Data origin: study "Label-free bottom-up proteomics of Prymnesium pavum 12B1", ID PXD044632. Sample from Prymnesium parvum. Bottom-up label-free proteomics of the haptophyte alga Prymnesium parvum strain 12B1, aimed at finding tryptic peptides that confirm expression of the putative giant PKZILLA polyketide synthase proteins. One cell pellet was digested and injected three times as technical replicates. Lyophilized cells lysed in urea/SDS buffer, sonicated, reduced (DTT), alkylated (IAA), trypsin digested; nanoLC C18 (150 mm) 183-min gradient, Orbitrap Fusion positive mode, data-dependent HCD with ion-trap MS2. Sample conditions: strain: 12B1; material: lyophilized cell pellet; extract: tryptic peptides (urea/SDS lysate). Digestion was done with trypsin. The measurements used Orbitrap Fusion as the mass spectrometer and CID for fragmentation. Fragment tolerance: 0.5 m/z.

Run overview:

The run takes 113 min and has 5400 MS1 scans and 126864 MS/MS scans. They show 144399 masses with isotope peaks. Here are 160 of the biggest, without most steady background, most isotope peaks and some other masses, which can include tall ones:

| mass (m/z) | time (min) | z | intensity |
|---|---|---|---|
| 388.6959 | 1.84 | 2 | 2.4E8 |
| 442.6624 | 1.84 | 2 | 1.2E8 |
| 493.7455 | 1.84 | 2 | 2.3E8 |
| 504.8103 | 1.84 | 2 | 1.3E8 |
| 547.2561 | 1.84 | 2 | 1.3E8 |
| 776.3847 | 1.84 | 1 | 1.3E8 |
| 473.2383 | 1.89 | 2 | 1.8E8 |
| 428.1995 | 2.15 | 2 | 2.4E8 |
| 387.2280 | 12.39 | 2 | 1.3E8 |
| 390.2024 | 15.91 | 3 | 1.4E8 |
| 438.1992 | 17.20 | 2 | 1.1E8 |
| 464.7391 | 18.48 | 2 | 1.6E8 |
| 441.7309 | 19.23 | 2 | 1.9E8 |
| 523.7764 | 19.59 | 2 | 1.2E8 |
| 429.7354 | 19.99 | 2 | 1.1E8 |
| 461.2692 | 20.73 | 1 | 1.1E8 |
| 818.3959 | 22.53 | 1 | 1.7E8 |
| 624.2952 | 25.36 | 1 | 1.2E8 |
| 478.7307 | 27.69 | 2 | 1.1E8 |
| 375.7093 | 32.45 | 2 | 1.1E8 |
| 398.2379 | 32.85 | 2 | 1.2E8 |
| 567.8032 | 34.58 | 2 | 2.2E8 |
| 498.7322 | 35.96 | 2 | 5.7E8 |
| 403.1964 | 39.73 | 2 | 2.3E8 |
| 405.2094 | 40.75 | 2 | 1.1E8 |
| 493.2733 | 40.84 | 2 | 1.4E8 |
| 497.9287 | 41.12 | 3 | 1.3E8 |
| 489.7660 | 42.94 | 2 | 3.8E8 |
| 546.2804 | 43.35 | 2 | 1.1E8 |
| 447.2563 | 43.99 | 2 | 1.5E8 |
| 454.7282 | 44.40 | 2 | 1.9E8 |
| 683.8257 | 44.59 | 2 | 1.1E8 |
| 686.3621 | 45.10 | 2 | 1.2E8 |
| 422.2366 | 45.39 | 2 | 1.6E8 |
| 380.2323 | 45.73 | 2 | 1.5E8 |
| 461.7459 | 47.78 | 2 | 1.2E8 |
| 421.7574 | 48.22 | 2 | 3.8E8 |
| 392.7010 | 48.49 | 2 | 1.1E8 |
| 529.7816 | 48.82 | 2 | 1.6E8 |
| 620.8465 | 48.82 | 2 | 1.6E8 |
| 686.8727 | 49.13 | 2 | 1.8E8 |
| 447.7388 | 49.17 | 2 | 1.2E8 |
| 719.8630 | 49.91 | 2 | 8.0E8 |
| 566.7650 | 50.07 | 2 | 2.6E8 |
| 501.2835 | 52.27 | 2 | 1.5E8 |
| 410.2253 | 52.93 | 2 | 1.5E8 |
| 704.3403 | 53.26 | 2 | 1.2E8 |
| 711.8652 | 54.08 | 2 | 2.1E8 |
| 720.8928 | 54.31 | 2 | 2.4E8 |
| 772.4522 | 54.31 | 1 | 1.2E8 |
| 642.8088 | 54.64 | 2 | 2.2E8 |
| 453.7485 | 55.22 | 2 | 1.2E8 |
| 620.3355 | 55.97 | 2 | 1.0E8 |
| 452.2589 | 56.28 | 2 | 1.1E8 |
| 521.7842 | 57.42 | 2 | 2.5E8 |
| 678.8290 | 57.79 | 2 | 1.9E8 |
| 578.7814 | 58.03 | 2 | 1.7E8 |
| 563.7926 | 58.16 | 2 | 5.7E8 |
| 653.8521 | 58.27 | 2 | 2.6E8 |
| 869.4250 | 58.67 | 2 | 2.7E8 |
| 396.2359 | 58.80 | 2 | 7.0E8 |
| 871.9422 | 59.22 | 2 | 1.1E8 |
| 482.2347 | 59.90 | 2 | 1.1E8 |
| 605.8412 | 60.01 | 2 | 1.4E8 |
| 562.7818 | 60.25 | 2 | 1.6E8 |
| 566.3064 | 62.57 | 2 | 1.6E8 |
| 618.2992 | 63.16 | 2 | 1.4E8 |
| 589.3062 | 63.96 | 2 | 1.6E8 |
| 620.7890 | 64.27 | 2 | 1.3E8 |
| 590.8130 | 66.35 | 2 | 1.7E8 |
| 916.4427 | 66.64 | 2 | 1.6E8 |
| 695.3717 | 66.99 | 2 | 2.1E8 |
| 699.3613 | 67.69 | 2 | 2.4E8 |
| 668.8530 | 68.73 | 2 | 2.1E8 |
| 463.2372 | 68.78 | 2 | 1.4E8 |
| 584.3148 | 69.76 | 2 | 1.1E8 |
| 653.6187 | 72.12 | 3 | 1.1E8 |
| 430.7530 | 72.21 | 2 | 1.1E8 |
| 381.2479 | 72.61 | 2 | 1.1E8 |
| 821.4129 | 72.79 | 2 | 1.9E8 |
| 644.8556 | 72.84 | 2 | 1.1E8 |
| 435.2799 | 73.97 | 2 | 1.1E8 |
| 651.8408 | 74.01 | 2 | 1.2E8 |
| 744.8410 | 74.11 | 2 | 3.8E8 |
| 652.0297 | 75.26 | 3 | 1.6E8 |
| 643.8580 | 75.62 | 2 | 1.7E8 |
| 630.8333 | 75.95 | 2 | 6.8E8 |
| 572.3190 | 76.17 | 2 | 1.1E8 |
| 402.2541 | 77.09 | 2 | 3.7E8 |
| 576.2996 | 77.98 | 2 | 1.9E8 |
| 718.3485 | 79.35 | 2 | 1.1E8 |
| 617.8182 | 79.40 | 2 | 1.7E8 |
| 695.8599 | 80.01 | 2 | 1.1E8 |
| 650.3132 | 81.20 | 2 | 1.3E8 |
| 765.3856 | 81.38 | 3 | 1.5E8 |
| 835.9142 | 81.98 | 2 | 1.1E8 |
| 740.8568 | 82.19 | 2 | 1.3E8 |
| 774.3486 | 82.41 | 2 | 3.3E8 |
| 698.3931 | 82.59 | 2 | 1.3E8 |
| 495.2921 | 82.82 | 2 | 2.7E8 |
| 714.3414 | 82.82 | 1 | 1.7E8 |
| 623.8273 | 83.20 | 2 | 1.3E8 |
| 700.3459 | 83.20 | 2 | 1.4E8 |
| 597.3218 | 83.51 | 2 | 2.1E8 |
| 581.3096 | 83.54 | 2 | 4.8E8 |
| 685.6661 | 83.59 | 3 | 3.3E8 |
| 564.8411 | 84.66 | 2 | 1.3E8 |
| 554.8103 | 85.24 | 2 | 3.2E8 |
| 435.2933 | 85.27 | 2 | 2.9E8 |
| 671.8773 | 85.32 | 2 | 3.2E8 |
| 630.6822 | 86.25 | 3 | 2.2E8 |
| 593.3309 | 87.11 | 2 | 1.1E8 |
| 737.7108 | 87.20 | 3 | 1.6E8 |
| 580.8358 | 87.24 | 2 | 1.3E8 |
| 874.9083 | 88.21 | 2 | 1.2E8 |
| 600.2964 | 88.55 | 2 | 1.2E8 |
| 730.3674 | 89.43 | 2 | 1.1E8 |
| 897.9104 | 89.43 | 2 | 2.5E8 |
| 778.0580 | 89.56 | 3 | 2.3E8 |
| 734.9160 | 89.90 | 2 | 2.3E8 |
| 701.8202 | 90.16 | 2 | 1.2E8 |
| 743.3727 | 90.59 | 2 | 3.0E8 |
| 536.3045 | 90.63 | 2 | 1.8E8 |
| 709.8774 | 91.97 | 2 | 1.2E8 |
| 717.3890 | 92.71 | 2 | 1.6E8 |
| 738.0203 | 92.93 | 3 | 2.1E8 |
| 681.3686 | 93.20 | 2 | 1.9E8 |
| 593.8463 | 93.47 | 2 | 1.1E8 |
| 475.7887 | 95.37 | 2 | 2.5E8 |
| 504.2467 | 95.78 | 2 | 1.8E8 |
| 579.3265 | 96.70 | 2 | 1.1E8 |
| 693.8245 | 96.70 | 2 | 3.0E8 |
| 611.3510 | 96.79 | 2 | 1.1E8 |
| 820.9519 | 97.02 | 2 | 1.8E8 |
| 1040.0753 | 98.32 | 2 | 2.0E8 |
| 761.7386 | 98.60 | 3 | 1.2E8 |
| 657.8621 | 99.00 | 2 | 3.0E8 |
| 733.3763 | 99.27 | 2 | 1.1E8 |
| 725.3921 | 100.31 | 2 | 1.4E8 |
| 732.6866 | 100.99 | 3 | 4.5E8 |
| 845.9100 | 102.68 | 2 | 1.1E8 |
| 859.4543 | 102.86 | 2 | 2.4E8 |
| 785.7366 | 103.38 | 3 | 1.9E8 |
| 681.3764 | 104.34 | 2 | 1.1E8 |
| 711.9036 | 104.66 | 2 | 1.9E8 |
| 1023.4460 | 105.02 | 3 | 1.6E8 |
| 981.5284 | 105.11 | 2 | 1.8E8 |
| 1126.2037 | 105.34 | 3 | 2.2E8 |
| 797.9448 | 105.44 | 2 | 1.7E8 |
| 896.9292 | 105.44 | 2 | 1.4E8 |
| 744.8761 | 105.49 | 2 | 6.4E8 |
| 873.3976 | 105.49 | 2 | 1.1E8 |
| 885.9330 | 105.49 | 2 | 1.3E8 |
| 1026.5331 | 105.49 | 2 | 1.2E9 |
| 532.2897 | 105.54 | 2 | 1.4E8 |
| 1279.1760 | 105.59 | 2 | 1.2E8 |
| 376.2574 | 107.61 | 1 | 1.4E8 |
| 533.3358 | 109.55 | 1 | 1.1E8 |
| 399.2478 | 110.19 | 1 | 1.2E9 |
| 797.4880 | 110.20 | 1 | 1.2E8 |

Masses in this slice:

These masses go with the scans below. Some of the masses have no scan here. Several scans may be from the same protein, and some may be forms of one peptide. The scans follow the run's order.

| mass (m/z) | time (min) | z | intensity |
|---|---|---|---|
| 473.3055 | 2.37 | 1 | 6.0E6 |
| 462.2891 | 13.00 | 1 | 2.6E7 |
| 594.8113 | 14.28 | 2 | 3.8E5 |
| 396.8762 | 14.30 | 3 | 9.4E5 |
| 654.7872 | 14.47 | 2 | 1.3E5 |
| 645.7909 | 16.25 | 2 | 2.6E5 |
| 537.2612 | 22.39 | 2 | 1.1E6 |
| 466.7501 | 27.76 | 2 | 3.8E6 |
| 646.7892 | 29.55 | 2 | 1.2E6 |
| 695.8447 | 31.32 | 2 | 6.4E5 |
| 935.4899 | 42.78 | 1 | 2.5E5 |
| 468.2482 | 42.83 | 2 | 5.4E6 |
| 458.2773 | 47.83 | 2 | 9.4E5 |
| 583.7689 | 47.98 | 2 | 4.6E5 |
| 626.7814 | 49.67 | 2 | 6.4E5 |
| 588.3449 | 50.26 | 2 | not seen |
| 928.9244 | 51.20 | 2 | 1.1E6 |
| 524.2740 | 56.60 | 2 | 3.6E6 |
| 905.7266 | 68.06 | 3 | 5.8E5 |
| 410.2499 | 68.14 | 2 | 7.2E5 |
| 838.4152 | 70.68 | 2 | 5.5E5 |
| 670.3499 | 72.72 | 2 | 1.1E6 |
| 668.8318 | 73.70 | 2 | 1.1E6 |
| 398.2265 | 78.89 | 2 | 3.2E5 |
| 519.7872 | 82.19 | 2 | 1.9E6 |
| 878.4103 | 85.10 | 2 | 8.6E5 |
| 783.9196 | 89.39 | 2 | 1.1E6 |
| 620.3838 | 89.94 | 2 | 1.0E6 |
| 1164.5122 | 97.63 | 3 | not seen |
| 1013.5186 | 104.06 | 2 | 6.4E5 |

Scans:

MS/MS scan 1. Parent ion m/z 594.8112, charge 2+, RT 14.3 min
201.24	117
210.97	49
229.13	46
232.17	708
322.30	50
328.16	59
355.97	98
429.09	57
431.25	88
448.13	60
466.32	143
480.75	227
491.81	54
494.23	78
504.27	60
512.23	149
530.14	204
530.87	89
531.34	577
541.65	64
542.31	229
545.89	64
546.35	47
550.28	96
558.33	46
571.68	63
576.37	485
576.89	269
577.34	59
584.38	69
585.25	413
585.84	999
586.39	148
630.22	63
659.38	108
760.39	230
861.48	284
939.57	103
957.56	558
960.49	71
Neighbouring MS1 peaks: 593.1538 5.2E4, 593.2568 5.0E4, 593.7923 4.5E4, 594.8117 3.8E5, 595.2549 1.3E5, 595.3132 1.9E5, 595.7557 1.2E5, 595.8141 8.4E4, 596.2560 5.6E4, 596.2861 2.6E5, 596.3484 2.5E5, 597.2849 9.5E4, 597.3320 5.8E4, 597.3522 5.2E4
Ion assignments:
232.17: y2+
531.34: y5+
659.38: y6+
760.39: y7+
861.48: y8+
431.25: y8++
960.49: y9+
480.75: y9++
229.13: b2+
328.16: b3+
957.56: b9+
512.23: b5-H2O+
939.57: b9-H2O+
201.24: a2+
585.84: precursor-H2O++
Best candidate: EVVTTKPSDGR
Assignment confidence: 99%

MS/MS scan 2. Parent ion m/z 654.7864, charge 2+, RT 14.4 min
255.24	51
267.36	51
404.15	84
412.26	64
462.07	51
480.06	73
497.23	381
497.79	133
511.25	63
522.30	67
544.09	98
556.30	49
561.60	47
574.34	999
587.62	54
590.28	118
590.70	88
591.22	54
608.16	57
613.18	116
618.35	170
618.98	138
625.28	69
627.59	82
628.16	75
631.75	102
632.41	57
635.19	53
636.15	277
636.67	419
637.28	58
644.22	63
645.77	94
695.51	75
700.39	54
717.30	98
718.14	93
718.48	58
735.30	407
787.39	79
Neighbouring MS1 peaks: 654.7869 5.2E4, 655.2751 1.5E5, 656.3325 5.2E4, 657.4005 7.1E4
Ion assignments:
574.34: y5+
787.39: y7+
511.25: y9++
522.30: b5+
636.15: b6+
735.30: b7+
556.30: y5-H2O+
618.35: b6-H2O+
717.30: b7-H2O+
645.77: precursor-H2O++
Best candidate: ASESM(ox)NVPSDQK
Assignment confidence: 90%

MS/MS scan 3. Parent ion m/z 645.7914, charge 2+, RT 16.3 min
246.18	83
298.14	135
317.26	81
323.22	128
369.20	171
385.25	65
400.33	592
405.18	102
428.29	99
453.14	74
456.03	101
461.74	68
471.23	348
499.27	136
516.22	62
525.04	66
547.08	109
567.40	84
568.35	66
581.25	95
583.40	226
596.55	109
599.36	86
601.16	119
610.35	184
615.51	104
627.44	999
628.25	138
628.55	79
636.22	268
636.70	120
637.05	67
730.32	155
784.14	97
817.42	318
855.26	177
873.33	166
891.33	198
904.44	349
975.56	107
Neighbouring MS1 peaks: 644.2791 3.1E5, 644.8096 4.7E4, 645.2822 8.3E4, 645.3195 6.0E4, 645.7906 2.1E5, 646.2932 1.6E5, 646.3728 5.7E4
Ion assignments:
400.33: y4+
471.23: y5+
615.51: y7+
730.32: y8+
817.42: y9+
904.44: y10+
975.56: y11+
581.25: y13++
891.33: b10+
298.14: b3-H2O+
369.20: b4-H2O+
456.03: b5-H2O+
873.33: b10-H2O+
636.70: precursor-H2O++
Best candidate: EGEASSDGSAPVGK
Assignment confidence: 99%

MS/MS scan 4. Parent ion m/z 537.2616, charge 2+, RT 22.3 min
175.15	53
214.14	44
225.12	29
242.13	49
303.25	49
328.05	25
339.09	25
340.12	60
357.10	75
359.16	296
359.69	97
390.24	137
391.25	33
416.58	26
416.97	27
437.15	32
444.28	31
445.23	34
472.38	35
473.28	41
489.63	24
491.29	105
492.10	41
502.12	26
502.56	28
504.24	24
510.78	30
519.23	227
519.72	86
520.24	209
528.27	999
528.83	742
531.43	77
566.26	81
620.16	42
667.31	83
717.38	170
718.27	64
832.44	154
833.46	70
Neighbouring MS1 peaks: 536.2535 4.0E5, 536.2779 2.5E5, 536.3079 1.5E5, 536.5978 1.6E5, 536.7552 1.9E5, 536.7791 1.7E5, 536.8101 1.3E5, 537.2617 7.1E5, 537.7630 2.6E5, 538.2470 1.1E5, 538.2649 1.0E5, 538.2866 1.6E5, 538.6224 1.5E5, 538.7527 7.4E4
Ion assignments:
175.15: y1+
444.28: y4+
531.43: y5+
717.38: y7+
359.16: y7++
357.10: b4+
472.38: b5+
339.09: b4-H2O+
528.27: precursor-H2O++
718.27: y7+ M+1
Best candidate: GLGEDASTAPR
Assignment confidence: 95%

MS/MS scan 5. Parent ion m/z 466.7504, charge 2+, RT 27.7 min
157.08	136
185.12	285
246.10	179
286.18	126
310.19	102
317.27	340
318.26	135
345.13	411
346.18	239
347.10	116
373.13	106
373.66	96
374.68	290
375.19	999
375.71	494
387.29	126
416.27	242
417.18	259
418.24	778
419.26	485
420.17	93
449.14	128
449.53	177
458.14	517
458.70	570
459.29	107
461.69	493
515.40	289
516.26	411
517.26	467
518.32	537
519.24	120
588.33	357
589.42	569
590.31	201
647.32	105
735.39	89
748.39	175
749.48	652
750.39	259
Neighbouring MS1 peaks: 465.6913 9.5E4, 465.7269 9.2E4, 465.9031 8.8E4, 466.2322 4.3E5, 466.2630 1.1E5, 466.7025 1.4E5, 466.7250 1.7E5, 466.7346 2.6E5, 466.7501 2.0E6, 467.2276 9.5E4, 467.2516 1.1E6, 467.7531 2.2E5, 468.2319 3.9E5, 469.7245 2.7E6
Ion assignments:
246.10: y2+
317.27: y3+
418.24: y4+
517.26: y5+
588.33: y6+
748.39: y7+
375.19: y7++
185.12: b2+
345.13: b3+
416.27: b4+
515.40: b5+
157.08: a2+ or y1-H2O+
458.70: precursor-NH3++
Best candidate: LAC(cam)AVTAAR
Assignment confidence: 99%

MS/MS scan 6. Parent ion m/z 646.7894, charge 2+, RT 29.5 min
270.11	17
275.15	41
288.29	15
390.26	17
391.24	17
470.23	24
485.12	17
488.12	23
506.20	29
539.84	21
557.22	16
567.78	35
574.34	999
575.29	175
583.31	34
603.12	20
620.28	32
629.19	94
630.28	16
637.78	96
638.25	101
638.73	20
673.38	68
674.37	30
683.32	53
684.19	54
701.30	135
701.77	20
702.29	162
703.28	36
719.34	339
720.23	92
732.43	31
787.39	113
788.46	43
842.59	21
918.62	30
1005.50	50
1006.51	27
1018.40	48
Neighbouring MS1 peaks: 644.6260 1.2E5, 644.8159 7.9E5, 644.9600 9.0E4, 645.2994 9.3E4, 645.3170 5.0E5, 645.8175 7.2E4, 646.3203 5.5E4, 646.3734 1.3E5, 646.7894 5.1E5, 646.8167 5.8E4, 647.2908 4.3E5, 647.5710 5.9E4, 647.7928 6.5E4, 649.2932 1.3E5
Relative to scan 2, the neutral mass is about 15.99 Da lighter. Shared peaks include that scan's y5+ and y7+. Shifted by that mass: scan 2's b5+ to 506.20, b6+ to 620.28, b7+ to 719.34.
Ion assignments:
275.15: y2+
390.26: y3+
574.34: y5+
673.38: y6+
787.39: y7+
1005.50: y9+
567.78: y10++
506.20: b5+
620.28: b6+
719.34: b7+
1018.40: b10+
270.11: b3-H2O+
488.12: b5-H2O+
701.30: b7-H2O+
702.29: b7-NH3+
637.78: precursor-H2O++
575.29: y5+ M+1
674.37: y6+ M+1
703.28: b7-NH3+ M+1
720.23: b7+ M+1
1006.51: y9+ M+1
Best candidate: ASESMNVPSDQK
Assignment confidence: 99%

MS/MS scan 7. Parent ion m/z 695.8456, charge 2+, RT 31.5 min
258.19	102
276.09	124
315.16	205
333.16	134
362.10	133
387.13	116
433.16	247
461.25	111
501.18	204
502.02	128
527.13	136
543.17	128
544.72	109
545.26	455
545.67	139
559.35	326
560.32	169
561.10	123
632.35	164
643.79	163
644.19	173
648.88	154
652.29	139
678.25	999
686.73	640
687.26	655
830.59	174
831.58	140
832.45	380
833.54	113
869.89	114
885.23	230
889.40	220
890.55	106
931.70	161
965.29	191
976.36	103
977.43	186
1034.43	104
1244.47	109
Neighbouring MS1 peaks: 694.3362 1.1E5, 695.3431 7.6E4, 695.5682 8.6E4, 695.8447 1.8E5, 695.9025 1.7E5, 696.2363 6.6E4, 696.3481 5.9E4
Ion assignments:
276.09: y2+
333.16: y3+
461.25: y4+
832.45: y8+
931.70: y9+
652.29: y13++
559.35: b6+
258.19: y2-H2O+
315.16: y3-H2O+
687.26: precursor-H2O++
833.54: y8+ M+1
Best candidate: STEAAVGQSVQGTR
Assignment confidence: 99%

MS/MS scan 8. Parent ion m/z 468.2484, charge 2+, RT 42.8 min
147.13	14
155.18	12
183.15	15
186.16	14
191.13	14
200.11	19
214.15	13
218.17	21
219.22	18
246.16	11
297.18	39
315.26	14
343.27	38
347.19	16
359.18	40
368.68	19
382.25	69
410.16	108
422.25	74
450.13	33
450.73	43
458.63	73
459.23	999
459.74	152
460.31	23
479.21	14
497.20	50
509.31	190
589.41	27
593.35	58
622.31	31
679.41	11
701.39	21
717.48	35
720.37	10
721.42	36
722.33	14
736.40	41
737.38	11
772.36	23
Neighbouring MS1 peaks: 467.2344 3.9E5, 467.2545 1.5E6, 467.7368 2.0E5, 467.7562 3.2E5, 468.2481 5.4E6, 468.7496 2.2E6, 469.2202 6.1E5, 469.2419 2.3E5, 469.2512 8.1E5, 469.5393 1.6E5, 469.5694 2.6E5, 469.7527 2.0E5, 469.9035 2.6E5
Ion assignments:
147.13: y1+
218.17: y2+
422.25: y4+
509.31: y5+
622.31: y6+
736.40: y8+
297.18: b4-NH3+
410.16: b5-NH3+
497.20: b6-NH3+
701.39: b8-NH3+
772.36: b9-NH3+
459.23: precursor-H2O++
737.38: y8+ M+1
Best candidate: QAGGLSGFAK
Assignment confidence: 99%

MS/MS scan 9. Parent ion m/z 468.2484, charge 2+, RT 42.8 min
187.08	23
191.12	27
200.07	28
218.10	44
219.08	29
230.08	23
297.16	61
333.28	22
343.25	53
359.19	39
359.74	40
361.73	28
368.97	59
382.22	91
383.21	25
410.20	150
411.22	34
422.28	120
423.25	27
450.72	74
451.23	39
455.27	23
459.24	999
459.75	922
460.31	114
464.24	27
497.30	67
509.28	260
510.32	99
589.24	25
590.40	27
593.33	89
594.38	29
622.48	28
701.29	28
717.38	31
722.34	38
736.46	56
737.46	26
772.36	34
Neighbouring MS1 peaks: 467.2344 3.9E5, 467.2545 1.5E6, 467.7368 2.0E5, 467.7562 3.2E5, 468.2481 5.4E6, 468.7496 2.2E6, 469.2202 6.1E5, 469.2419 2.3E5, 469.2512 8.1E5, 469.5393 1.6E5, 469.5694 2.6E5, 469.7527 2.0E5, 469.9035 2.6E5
The same precursor as scan 8 and at about the same time. Shared peaks include scan 8's y2+, y4+, y5+, y6+ and y8+.
Ion assignments:
218.10: y2+
422.28: y4+
509.28: y5+
622.48: y6+
736.46: y8+
297.16: b4-NH3+
410.20: b5-NH3+
497.30: b6-NH3+
701.29: b8-NH3+
772.36: b9-NH3+
459.24: precursor-H2O++
411.22: b5-NH3+ M+1
423.25: y4+ M+1
510.32: y5+ M+1
737.46: y8+ M+1
Best candidate: QAGGLSGFAK
Assignment confidence: 99%

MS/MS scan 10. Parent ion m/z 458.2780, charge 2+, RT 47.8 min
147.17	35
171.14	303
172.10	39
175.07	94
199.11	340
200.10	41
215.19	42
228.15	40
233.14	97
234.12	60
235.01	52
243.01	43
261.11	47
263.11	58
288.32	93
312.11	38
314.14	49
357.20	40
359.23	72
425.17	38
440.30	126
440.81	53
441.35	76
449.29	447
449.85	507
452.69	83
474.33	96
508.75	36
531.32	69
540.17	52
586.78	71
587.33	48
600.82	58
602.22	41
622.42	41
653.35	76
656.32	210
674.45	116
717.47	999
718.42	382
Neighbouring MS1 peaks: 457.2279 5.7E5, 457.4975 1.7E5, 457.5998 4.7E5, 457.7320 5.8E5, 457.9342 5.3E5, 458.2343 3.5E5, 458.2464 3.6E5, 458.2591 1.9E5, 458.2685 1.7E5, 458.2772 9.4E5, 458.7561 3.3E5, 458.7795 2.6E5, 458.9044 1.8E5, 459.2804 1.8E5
Ion assignments:
147.17: y1+
531.32: y5+
602.22: y6+
717.47: y7+
359.23: y7++
199.11: b2+
314.14: b3+
171.14: a2+
357.20: a4+
449.29: precursor-H2O++
718.42: y7+ M+1
Best candidate: VVDAALISK
Assignment confidence: 35%
Not ruled out: something unlisted 65%

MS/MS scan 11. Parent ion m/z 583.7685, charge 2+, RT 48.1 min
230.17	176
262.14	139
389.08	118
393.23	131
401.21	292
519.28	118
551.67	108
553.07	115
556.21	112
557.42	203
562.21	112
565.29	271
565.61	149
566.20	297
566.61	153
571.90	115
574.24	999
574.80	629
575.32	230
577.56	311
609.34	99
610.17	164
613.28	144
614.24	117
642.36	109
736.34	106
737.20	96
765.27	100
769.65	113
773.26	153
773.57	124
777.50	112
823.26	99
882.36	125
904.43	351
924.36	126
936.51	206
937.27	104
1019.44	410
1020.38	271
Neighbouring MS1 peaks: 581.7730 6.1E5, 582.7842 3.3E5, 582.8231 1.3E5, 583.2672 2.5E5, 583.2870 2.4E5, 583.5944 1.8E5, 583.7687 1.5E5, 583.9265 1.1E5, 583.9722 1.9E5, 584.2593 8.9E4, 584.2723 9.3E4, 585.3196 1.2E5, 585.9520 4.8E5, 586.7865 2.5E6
Ion assignments: none made
Best candidate: unknown

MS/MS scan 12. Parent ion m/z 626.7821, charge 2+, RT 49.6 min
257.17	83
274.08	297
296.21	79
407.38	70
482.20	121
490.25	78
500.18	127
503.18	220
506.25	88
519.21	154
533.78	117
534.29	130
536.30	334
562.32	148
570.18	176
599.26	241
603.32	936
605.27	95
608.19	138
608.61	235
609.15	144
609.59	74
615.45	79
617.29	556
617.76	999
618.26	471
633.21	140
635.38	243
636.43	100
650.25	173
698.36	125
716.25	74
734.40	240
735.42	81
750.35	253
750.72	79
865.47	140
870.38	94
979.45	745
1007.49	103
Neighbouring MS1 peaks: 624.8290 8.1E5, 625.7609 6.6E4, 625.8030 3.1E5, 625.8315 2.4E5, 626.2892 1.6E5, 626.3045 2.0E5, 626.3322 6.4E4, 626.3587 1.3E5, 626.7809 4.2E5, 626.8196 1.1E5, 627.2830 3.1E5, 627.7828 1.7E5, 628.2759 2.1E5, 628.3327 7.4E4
Ion assignments:
506.25: y4+
603.32: y5+
750.35: y6+
865.47: y7+
979.45: y8+
490.25: y8++
570.18: y9++
274.08: b2+
503.18: b4+
650.25: b5+
633.21: b5-NH3+
617.76: precursor-H2O++
Best candidate: LC(cam)NDFPTTER
Assignment confidence: 99%

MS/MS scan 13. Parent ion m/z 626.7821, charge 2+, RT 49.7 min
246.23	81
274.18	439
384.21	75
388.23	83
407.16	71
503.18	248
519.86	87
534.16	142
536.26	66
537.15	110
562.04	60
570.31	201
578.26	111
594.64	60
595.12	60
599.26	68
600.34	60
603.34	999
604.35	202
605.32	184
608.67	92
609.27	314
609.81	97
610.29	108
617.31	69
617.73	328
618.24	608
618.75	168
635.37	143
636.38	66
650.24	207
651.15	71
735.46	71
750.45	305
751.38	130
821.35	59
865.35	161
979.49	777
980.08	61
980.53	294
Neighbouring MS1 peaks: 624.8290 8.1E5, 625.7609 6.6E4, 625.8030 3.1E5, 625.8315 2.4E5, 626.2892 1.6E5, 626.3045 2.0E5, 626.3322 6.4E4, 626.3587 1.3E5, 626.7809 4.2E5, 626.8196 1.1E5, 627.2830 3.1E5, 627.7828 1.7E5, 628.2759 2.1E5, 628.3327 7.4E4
The same precursor as scan 12 and at about the same time. The peaks in common include that scan's b2+, b4+, b5+, y5+, y6+, y7+, y8+ and y9++.
Ion assignments:
603.34: y5+
750.45: y6+
865.35: y7+
979.49: y8+
570.31: y9++
274.18: b2+
388.23: b3+
503.18: b4+
650.24: b5+
246.23: a2+
618.24: precursor-H2O++
604.35: y5+ M+1
651.15: b5+ M+1
751.38: y6+ M+1
Best candidate: LC(cam)NDFPTTER
Assignment confidence: 99%

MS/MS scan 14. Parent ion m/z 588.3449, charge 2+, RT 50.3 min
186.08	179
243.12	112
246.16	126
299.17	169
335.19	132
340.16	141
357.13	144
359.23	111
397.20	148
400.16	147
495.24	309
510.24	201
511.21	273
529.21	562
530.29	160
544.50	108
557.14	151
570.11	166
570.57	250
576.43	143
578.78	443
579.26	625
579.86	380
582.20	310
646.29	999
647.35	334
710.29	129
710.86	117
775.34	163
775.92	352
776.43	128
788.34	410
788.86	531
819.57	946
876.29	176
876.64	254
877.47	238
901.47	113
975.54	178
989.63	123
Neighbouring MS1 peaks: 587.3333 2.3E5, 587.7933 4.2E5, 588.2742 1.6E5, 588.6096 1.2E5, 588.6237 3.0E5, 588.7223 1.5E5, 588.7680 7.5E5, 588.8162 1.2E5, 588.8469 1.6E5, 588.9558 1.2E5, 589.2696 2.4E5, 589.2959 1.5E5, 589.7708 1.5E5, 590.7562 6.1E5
Ion assignments:
397.20: y3+
510.24: y4+
819.57: y7+
357.13: b4+
243.12: y2-NH3+
340.16: b4-NH3+
579.26: precursor-H2O++
Best candidate: GGNQPVLLHIK
Assignment confidence: 90%

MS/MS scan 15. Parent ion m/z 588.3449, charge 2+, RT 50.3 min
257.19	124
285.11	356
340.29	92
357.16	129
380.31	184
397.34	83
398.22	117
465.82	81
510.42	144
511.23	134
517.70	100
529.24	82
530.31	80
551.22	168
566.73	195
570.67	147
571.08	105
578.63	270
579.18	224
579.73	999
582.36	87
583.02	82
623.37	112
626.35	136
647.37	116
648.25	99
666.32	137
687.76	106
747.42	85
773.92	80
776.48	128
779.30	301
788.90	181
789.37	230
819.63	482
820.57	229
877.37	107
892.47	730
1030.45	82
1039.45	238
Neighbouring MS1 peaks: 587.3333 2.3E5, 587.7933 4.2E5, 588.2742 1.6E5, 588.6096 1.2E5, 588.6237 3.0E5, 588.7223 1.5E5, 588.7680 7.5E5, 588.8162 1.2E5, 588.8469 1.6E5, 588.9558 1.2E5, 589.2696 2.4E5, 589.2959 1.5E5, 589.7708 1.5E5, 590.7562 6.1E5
Same precursor as scan 14 and at about the same time. Shared peaks include that scan's b4+, y3+, y4+ and y7+.
Ion assignments:
397.34: y3+
510.42: y4+
623.37: y5+
819.63: y7+
357.16: b4+
666.32: b7+
779.30: b8+
380.31: y3-NH3+
340.29: b4-NH3+
579.73: precursor-H2O++
820.57: y7+ M+1
Best candidate: GGNQPVLLHIK
Assignment confidence: 90%

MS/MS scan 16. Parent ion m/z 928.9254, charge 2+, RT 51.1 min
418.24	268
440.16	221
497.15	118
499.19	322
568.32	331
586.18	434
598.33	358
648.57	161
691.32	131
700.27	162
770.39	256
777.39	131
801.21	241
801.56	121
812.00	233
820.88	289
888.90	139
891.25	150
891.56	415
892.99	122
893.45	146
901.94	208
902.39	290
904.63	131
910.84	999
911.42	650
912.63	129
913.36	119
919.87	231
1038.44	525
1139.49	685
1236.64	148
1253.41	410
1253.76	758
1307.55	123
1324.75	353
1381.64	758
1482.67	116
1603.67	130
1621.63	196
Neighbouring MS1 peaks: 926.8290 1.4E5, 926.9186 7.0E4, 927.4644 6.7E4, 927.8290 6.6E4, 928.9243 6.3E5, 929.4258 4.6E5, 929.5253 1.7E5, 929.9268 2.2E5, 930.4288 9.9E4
Ion assignments:
418.24: y4+
648.57: y6+
777.39: y7+
891.56: y8+
1038.44: y9+
1139.49: y10+
1253.76: y11+
1324.75: y12+
1381.64: y13+
691.32: y13++
1482.67: y14+
770.39: y15++
820.88: y16++
1236.64: y11-NH3+
1307.55: y12-NH3+
812.00: y16-H2O++
586.18: b7-H2O+
700.27: b8-H2O+
801.21: b9-H2O+
1621.63: b16-H2O+
919.87: precursor-H2O++
Best candidate: ESTGTGANTFNETETVAK
Assignment confidence: 99%

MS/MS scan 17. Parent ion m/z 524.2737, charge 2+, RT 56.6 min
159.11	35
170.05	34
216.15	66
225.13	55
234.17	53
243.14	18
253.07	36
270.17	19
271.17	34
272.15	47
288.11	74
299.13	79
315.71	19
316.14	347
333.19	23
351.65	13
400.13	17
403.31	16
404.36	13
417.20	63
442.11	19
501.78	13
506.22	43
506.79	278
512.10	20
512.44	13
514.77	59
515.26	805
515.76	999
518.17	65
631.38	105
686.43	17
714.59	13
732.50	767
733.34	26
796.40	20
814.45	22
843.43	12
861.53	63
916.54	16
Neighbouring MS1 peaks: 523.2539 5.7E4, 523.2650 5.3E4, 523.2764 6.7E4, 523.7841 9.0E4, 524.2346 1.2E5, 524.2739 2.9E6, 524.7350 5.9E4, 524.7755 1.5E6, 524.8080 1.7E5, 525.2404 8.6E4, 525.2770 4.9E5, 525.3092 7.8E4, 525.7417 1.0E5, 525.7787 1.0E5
Ion assignments:
234.17: y2+
333.19: y3+
518.17: y5+
631.38: y6+
732.50: y7+
861.53: y8+
316.14: b2+
417.20: b3+
814.45: b7+
216.15: y2-H2O+
299.13: b2-NH3+
796.40: b7-H2O+
288.11: a2+
515.76: precursor-H2O++
733.34: y7+ M+1
Best candidate: WETINAVSK
Assignment confidence: 99%

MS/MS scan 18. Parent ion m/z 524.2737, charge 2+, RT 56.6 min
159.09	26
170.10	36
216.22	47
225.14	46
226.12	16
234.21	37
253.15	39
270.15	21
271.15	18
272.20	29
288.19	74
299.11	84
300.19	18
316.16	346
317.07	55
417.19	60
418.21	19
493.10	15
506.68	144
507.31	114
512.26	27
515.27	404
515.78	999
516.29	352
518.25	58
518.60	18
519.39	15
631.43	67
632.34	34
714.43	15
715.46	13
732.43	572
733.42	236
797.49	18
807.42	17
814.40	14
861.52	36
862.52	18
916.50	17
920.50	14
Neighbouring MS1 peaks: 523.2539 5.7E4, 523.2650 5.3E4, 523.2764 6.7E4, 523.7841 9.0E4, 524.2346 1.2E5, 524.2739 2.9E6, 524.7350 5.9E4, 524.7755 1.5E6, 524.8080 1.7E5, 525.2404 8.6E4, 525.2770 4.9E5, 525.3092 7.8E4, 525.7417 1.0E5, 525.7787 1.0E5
Same precursor as scan 17 and at about the same time. Shared peaks include that scan's b2+, b3+, b7+, y2+, y5+, y6+, y7+ and y8+.
Ion assignments:
234.21: y2+
518.25: y5+
631.43: y6+
732.43: y7+
861.52: y8+
316.16: b2+
417.19: b3+
814.40: b7+
216.22: y2-H2O+
299.11: b2-NH3+
512.26: b4-H2O+
288.19: a2+
515.27: precursor-H2O++
418.21: b3+ M+1
632.34: y6+ M+1
733.42: y7+ M+1
862.52: y8+ M+1
Best candidate: WETINAVSK
Assignment confidence: 99%

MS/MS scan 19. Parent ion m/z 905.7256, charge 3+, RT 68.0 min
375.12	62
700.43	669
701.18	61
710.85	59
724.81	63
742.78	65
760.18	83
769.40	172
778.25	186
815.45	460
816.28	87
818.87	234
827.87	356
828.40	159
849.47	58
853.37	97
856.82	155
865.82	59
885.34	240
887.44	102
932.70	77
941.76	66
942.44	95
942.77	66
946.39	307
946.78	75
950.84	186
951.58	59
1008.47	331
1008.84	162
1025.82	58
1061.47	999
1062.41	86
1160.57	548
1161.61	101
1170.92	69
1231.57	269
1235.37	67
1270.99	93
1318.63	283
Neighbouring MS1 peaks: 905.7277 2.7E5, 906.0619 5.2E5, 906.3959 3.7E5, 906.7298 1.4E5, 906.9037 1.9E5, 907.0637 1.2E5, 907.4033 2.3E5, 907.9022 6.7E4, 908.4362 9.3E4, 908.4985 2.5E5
Ion assignments:
375.12: y3+
700.43: y6+
815.45: y7+
946.39: y8+
1061.47: y9+
1160.57: y10+
1231.57: y11+
1318.63: y12+
853.37: b9+
742.78: b16++
778.25: b17++
827.87: b18++
885.34: b19++
950.84: b20++
1008.47: b21++
1170.92: b24++
1270.99: b26++
769.40: b17-H2O++
818.87: b18-H2O++ or y24-H2O+++
816.28: y7+ M+1
1062.41: y9+ M+1
1161.61: y10+ M+1
Best candidate: GEGSAGQEHAAESSVSAVDMDPEVEAR
Assignment confidence: 90%

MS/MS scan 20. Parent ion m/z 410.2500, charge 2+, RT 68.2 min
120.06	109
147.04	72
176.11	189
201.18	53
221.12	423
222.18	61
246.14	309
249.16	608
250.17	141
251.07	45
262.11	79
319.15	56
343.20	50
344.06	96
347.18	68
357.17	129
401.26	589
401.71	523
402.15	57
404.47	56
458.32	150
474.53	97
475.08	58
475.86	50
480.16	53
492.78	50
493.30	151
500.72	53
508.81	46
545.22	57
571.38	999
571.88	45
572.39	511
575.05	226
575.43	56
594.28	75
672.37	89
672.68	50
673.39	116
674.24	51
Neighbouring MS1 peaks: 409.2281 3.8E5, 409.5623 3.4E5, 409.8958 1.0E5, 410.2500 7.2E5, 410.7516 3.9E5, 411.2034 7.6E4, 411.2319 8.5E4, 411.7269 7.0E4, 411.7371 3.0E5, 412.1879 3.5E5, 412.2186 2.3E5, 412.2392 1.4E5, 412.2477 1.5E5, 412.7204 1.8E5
Ion assignments:
147.04: y1+
357.17: y3+
458.32: y4+
571.38: y5+
672.37: y6+
249.16: b2+
673.39: b6+
344.06: b3-H2O+
221.12: a2+
401.26: precursor-H2O++
674.24: b6+ M+1
Best candidate: FTLTPIK
Assignment confidence: 95%

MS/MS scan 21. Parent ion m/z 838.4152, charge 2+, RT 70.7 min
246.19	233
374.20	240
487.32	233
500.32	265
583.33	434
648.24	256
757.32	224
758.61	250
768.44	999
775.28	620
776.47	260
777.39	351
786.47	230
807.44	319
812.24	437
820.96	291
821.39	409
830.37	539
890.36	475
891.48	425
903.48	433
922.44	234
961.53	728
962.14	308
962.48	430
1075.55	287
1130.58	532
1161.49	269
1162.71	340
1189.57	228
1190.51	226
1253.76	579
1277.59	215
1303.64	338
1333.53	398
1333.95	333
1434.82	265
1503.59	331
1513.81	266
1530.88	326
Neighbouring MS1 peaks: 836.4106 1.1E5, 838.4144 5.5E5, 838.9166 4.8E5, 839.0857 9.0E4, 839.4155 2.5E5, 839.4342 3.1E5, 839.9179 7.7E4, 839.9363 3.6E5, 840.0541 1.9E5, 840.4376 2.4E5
Ion assignments:
246.19: y2+
374.20: y3+
487.32: y4+
890.36: y7+
961.53: y8+
1161.49: y10+
786.47: b8+
1189.57: b11+
830.37: precursor-NH3++
Best candidate: ISAQDSLANC(cam)EIQVK
Assignment confidence: 99%

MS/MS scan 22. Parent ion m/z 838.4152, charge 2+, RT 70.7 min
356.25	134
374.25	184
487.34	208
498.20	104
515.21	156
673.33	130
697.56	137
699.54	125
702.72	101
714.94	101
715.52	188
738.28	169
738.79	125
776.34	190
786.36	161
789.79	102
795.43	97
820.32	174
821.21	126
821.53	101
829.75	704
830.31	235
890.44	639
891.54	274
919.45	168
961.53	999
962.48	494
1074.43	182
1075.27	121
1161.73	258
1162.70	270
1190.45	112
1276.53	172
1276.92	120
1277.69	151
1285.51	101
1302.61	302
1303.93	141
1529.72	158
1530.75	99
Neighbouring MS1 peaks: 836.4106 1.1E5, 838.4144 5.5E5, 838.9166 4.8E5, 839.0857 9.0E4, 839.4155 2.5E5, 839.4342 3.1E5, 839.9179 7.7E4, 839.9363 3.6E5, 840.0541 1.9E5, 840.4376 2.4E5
The same precursor as scan 21 and at about the same time. Shared peaks include scan 21's b8+, y3+, y4+, y7+, y8+ and y10+.
Ion assignments:
374.25: y3+
487.34: y4+
776.34: y6+
890.44: y7+
961.53: y8+
1074.43: y9+
1161.73: y10+
1276.53: y11+
738.28: y13++
515.21: b5+
786.36: b8+
1302.61: b12+
1529.72: b14+
356.25: y3-H2O+
498.20: b5-NH3+
1285.51: b12-NH3+
829.75: precursor-H2O++
891.54: y7+ M+1
962.48: y8+ M+1
1075.27: y9+ M+1
1530.75: b14+ M+1
Best candidate: ISAQDSLANC(cam)EIQVK
Assignment confidence: 99%

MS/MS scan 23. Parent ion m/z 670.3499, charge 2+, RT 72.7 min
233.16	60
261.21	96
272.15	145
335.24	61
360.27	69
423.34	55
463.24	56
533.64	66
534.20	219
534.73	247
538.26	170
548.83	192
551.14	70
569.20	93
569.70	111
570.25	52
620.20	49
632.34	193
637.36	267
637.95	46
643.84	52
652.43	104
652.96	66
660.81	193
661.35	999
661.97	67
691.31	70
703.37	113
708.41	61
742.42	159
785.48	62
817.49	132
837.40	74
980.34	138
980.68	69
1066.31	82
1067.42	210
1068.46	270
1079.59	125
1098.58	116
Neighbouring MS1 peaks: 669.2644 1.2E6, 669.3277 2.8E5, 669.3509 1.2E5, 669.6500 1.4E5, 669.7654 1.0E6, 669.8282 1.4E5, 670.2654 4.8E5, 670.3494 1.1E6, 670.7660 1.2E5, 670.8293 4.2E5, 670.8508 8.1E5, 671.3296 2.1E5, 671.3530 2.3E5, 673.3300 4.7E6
Ion assignments:
632.34: y6+
703.37: y7+
817.49: y8+
980.34: y9+
1079.59: y10+
261.21: b2+
360.27: b3+
637.36: b5+
708.41: b6+
620.20: b5-NH3+
691.31: b6-NH3+
233.16: a2+
661.35: precursor-H2O++
Best candidate: LFVYNAGTEAVR
Assignment confidence: 99%

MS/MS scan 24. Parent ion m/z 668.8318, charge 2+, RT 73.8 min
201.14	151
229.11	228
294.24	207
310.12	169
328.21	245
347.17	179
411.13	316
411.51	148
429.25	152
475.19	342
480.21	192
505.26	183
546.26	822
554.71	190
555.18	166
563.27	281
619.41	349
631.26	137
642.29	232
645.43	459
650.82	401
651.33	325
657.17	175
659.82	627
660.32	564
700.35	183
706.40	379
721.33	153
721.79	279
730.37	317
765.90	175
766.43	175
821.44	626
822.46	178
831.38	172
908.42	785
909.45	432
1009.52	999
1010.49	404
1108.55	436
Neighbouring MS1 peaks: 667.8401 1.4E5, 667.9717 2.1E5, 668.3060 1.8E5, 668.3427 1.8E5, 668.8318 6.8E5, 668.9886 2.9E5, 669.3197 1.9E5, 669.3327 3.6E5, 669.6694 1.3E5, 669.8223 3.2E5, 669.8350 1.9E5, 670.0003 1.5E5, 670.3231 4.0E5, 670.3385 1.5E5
Ion assignments:
294.24: y2+
619.41: y5+
706.40: y6+
821.44: y7+
411.51: y7++
908.42: y8+
1009.52: y9+
1108.55: y10+
554.71: y10++
229.11: b2+
328.21: b3+
429.25: b4+
631.26: b6+
310.12: b3-H2O+
700.35: b7-H2O+
201.14: a2+
505.26: y4-NH3+ or y9++
659.82: precursor-H2O++
822.46: y7+ M+1
909.45: y8+ M+1
1010.49: y9+ M+1
Best candidate: EVVTSDSPDLFK
Assignment confidence: 99%

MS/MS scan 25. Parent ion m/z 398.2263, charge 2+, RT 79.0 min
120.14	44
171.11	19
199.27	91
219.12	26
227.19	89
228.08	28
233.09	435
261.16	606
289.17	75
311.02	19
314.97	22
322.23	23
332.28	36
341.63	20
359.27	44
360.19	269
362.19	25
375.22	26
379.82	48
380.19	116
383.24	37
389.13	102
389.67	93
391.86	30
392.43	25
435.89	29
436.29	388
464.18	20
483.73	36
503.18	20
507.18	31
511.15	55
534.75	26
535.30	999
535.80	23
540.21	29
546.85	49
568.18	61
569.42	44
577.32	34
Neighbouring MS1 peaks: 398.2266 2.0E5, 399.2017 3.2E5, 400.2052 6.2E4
Ion assignments:
289.17: y3+
436.29: y4+
535.30: y5+
261.16: b2+
360.19: b3+
233.09: a2+
332.28: a3+
389.13: precursor-H2O++
120.14: imm(F)
Best candidate: LFVFGGR
Assignment confidence: 95%

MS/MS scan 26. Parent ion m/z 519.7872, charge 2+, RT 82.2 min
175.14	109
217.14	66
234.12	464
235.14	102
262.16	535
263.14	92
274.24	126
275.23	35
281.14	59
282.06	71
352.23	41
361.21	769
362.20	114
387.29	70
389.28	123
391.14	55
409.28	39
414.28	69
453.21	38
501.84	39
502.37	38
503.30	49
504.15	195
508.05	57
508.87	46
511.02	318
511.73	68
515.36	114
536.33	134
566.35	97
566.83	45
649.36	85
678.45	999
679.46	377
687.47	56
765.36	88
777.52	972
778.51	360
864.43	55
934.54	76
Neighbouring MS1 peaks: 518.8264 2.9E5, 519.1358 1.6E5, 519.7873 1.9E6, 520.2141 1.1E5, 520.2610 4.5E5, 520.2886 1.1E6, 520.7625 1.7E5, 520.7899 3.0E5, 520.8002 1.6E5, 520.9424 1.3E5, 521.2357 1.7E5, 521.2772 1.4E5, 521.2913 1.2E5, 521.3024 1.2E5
Ion assignments:
175.14: y1+
274.24: y2+
387.29: y3+
515.36: y4+
678.45: y5+
777.52: y6+
389.28: y6++
262.16: b2+
361.21: b3+
765.36: b6+
864.43: b7+
234.12: a2+
511.02: precursor-H2O++
362.20: b3+ M+1
679.46: y5+ M+1
778.51: y6+ M+1
Best candidate: NFVYQLVR
Assignment confidence: 99%

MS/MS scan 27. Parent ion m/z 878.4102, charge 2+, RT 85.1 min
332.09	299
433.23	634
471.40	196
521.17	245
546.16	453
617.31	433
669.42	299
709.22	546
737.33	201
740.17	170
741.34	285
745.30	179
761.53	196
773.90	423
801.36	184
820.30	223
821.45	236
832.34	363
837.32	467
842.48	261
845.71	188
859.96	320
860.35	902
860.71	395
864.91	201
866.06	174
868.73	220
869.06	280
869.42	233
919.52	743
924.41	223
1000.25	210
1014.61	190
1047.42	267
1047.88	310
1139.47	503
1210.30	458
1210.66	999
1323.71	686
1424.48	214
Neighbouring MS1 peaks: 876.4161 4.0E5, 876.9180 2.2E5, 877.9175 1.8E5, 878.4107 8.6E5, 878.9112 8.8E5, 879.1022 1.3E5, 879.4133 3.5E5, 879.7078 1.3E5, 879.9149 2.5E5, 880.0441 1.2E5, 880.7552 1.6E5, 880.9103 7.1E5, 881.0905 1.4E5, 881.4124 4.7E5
Ion assignments:
332.09: y3+
617.31: y6+
745.30: y8+
832.34: y9+
919.52: y10+
1047.42: y11+
1210.66: y12+
1323.71: y13+
709.22: b6+
837.32: b7+
924.41: b8+
1139.47: b11+
1424.48: b14+
820.30: b7-NH3+
433.23: y4+ or b4+
546.16: b5+ or y5+
869.42: precursor-H2O++
Best candidate: DMDALYQSSGAALTANK
Assignment confidence: 99%

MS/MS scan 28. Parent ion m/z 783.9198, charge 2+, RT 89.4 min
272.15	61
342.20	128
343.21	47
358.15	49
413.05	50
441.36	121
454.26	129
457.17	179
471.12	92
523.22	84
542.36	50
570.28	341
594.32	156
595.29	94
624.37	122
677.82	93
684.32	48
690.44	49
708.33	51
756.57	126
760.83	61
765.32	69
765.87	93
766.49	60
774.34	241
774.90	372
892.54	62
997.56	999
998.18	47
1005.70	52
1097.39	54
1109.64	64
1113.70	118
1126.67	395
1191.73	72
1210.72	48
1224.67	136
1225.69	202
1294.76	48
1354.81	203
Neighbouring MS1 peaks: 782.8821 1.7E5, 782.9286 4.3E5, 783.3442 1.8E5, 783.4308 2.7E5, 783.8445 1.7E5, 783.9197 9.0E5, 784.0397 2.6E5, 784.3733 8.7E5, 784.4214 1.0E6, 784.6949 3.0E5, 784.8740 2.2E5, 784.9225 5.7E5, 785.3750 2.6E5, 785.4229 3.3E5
Ion assignments:
454.26: y4+
624.37: y6+
997.56: y9+
1126.67: y10+
1225.69: y11+
1354.81: y12+
677.82: y12++
342.20: b3+
441.36: b4+
570.28: b5+
1113.70: b10+
1109.64: y10-NH3+
542.36: a5+
774.90: precursor-H2O++
Best candidate: IVEVEPIYGIGYSK
Assignment confidence: 90%

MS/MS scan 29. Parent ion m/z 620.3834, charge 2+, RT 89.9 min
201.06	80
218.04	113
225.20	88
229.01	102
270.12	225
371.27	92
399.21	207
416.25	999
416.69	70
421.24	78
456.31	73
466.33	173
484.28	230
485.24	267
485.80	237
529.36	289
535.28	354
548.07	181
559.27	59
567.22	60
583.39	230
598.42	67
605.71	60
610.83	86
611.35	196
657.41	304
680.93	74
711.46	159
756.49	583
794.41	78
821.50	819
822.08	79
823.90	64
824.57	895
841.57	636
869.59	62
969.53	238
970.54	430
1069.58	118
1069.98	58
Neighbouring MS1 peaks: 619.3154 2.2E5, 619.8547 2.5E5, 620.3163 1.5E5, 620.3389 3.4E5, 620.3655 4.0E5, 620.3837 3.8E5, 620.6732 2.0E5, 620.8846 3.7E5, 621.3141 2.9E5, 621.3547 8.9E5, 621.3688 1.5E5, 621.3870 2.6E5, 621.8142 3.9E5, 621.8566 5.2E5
Ion assignments:
218.04: y2+
416.25: y4+
529.36: y5+
657.41: y6+
756.49: y7+
869.59: y8+
970.54: y9+
485.80: y9++
1069.58: y10+
535.28: y10++
270.12: b3+
371.27: b4+
484.28: b5+
583.39: b6+
711.46: b7+
824.57: b8+
201.06: y2-NH3+
399.21: y4-NH3+
466.33: b5-H2O+
456.31: a5+
611.35: precursor-H2O++
Best candidate: GIVTLVQLPTAK
Assignment confidence: 99%

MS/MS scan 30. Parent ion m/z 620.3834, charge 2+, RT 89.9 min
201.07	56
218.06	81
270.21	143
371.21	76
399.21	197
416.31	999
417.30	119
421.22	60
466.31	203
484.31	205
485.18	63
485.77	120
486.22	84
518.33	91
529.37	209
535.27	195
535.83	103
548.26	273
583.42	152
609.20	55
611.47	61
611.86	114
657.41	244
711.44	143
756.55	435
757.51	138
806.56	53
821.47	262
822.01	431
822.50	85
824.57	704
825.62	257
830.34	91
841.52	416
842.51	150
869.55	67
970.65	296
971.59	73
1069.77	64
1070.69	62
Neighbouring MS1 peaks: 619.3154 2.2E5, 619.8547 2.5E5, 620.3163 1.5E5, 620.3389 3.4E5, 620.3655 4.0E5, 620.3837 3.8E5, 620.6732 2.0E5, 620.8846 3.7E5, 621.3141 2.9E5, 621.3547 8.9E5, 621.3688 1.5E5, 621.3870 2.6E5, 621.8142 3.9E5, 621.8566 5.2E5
The same precursor as scan 29 and at about the same time. Shared peaks include scan 29's y5+, y6+, y7+, y8+, y9+, y9++, y10+ and y10++.
Ion assignments:
218.06: y2+
416.31: y4+
529.37: y5+
657.41: y6+
756.55: y7+
869.55: y8+
970.65: y9+
485.77: y9++
1069.77: y10+
535.27: y10++
270.21: b3+
371.21: b4+
484.31: b5+
583.42: b6+
711.44: b7+
824.57: b8+
201.07: y2-NH3+
399.21: y4-NH3+
466.31: b5-H2O+
806.56: b8-H2O+
611.47: precursor-H2O++
417.30: y4+ M+1
485.18: b5+ M+1
757.51: y7+ M+1
825.62: b8+ M+1
971.59: y9+ M+1
Best candidate: GIVTLVQLPTAK
Assignment confidence: 99%

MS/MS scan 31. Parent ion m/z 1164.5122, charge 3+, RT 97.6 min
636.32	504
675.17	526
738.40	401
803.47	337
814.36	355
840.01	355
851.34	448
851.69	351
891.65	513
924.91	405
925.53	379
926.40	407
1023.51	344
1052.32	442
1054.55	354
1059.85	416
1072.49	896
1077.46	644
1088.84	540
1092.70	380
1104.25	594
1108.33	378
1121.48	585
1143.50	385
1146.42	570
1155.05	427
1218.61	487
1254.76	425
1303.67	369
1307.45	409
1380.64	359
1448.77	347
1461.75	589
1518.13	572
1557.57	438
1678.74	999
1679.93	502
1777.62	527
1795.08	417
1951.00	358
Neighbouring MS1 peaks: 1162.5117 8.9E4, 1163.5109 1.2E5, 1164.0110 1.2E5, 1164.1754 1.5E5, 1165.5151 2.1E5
Ion assignments: none made
Best candidate: unassigned

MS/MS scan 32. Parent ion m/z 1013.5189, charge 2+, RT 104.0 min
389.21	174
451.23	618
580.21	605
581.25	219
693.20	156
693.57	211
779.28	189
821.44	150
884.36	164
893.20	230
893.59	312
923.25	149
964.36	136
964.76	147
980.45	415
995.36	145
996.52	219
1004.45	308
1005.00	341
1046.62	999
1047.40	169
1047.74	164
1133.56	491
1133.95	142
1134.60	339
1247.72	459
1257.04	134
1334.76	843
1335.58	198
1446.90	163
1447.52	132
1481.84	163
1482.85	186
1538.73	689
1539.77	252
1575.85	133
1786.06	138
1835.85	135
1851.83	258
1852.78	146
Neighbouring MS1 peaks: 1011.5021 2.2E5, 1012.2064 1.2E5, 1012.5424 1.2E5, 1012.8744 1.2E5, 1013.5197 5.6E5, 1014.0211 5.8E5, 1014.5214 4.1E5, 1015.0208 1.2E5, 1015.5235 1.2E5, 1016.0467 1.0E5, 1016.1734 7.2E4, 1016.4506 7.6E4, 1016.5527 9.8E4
Ion assignments:
451.23: y3+
580.21: y4+
693.57: y5+
821.44: y6+
1046.62: y8+
1133.56: y9+
1247.72: y10+
1334.76: y11+
1481.84: y12+
1538.73: y13+
389.21: b3+
779.28: b7+
980.45: b9+
1446.90: b13+
1575.85: b14+
1851.83: b16+
893.20: y15++ or b8+
1004.45: precursor-H2O++
581.25: y4+ M+1
1335.58: y11+ M+1
1482.85: y12+ M+1
1539.77: y13+ M+1
1852.78: b16+ M+1
Best candidate: LQFVGFSNSPQQIEYIR
Assignment confidence: 99%

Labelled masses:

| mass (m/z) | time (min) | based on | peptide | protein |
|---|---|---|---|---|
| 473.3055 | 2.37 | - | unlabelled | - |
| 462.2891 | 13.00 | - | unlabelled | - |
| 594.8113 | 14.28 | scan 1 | EVVTTKPSDGR | Vacuolar protein sorting-associated protein 26 (A0AB34K544) |
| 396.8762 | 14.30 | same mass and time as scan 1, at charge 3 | EVVTTKPSDGR | Vacuolar protein sorting-associated protein 26 (A0AB34K544) |
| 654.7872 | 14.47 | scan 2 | ASESM(ox)NVPSDQK | RmlD-like substrate binding domain-containing protein (A0AB34JZA7) |
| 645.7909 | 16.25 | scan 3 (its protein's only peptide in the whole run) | EGEASSDGSAPVGK | FAS1 domain-containing protein (A0AB34J174) (rests on one peptide) |
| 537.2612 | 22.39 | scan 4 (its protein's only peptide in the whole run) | GLGEDASTAPR | Methyltransferase domain-containing protein (A0AB34JH77) (rests on one peptide) |
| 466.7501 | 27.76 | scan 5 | LAC(cam)AVTAAR | 1-deoxy-D-xylulose-5-phosphate synthase (A0AB34ID38) |
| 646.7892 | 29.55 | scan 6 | ASESMNVPSDQK | RmlD-like substrate binding domain-containing protein (A0AB34JZA7) |
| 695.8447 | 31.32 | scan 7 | STEAAVGQSVQGTR | PhoH-like protein (A0AB34K172) |
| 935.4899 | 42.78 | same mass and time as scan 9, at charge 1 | QAGGLSGFAK | 1-deoxy-D-xylulose-5-phosphate synthase (A0AB34ID38) |
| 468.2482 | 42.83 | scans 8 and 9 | QAGGLSGFAK | 1-deoxy-D-xylulose-5-phosphate synthase (A0AB34ID38) |
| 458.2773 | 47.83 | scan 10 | VVDAALISK (only a guess) | G10 protein (A0AB34IIN0), if the peptide is right |
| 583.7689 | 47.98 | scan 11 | unlabelled | - |
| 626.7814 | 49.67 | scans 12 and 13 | LC(cam)NDFPTTER | CS domain-containing protein (A0AB34IRA0) |
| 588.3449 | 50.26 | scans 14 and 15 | GGNQPVLLHIK | 1-deoxy-D-xylulose-5-phosphate synthase (A0AB34ID38) |
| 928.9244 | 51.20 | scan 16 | ESTGTGANTFNETETVAK | Vacuolar protein sorting-associated protein 26 (A0AB34K544) |
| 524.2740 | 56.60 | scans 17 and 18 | WETINAVSK | 1-deoxy-D-xylulose-5-phosphate synthase (A0AB34ID38) |
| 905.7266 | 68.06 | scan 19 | GEGSAGQEHAAESSVSAVDMDPEVEAR | G10 protein (A0AB34IIN0) |
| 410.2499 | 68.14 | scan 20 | FTLTPIK | Brix domain-containing protein (A0AB34JWQ9) |
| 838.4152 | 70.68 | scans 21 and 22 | ISAQDSLANC(cam)EIQVK | ACT domain-containing protein (A0AB34IJE6) |
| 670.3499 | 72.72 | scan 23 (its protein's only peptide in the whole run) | LFVYNAGTEAVR | PDZ GRASP-type domain-containing protein (A0AB34JDS7) (rests on one peptide) |
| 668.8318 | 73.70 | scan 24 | EVVTSDSPDLFK | ACT domain-containing protein (A0AB34IJE6) |
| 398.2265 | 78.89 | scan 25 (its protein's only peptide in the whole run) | LFVFGGR | Voltage-dependent L-type calcium channel subunit alpha (A0AB34IIK8) (rests on one peptide) |
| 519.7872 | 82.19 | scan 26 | NFVYQLVR | RmlD-like substrate binding domain-containing protein (A0AB34JZA7) |
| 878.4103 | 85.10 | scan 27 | DMDALYQSSGAALTANK | Chromatin-remodeling complex ATPase (A0AB34IYG2) |
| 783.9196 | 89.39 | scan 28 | IVEVEPIYGIGYSK | Cyclopropane-fatty-acyl-phospholipid synthase (A0AB34ILR9) |
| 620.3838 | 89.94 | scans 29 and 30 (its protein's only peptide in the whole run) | GIVTLVQLPTAK | Ribosome maturation factor RimP N-terminal domain-containing protein (A0AB34J9A5) (rests on one peptide) |
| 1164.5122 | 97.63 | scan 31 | unlabelled | - |
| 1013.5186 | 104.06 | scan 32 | LQFVGFSNSPQQIEYIR | Cyclopropane-fatty-acyl-phospholipid synthase (A0AB34ILR9) |

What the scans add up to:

- Scans 1 and 16: 2 peptides of Vacuolar protein sorting-associated protein 26 (AB1Y20_009644, A0AB34K544). These scans cover residues 27-37 and 218-235 of its 301 residues.
- Scans 2, 6 and 26: 2 peptides of RmlD-like substrate binding domain-containing protein (AB1Y20_015940, A0AB34JZA7). These scans cover residues 24-31 and 35-46 of its 154 residues.
- Scans 5, 8, 9, 14, 15, 17 and 18: 4 peptides of 1-deoxy-D-xylulose-5-phosphate synthase (AB1Y20_016559, A0AB34ID38). These scans cover residues 96-104, 159-168, 344-354 and 606-614 of its 738 residues.
- Scans 21, 22 and 24: 2 peptides of ACT domain-containing protein (AB1Y20_013696, A0AB34IJE6). These scans cover residues 444-455 and 613-627 of its 733 residues.
- Scans 28 and 32: 2 peptides of Cyclopropane-fatty-acyl-phospholipid synthase (AB1Y20_011398, A0AB34ILR9). These scans cover residues 144-160 and 275-288 of its 345 residues.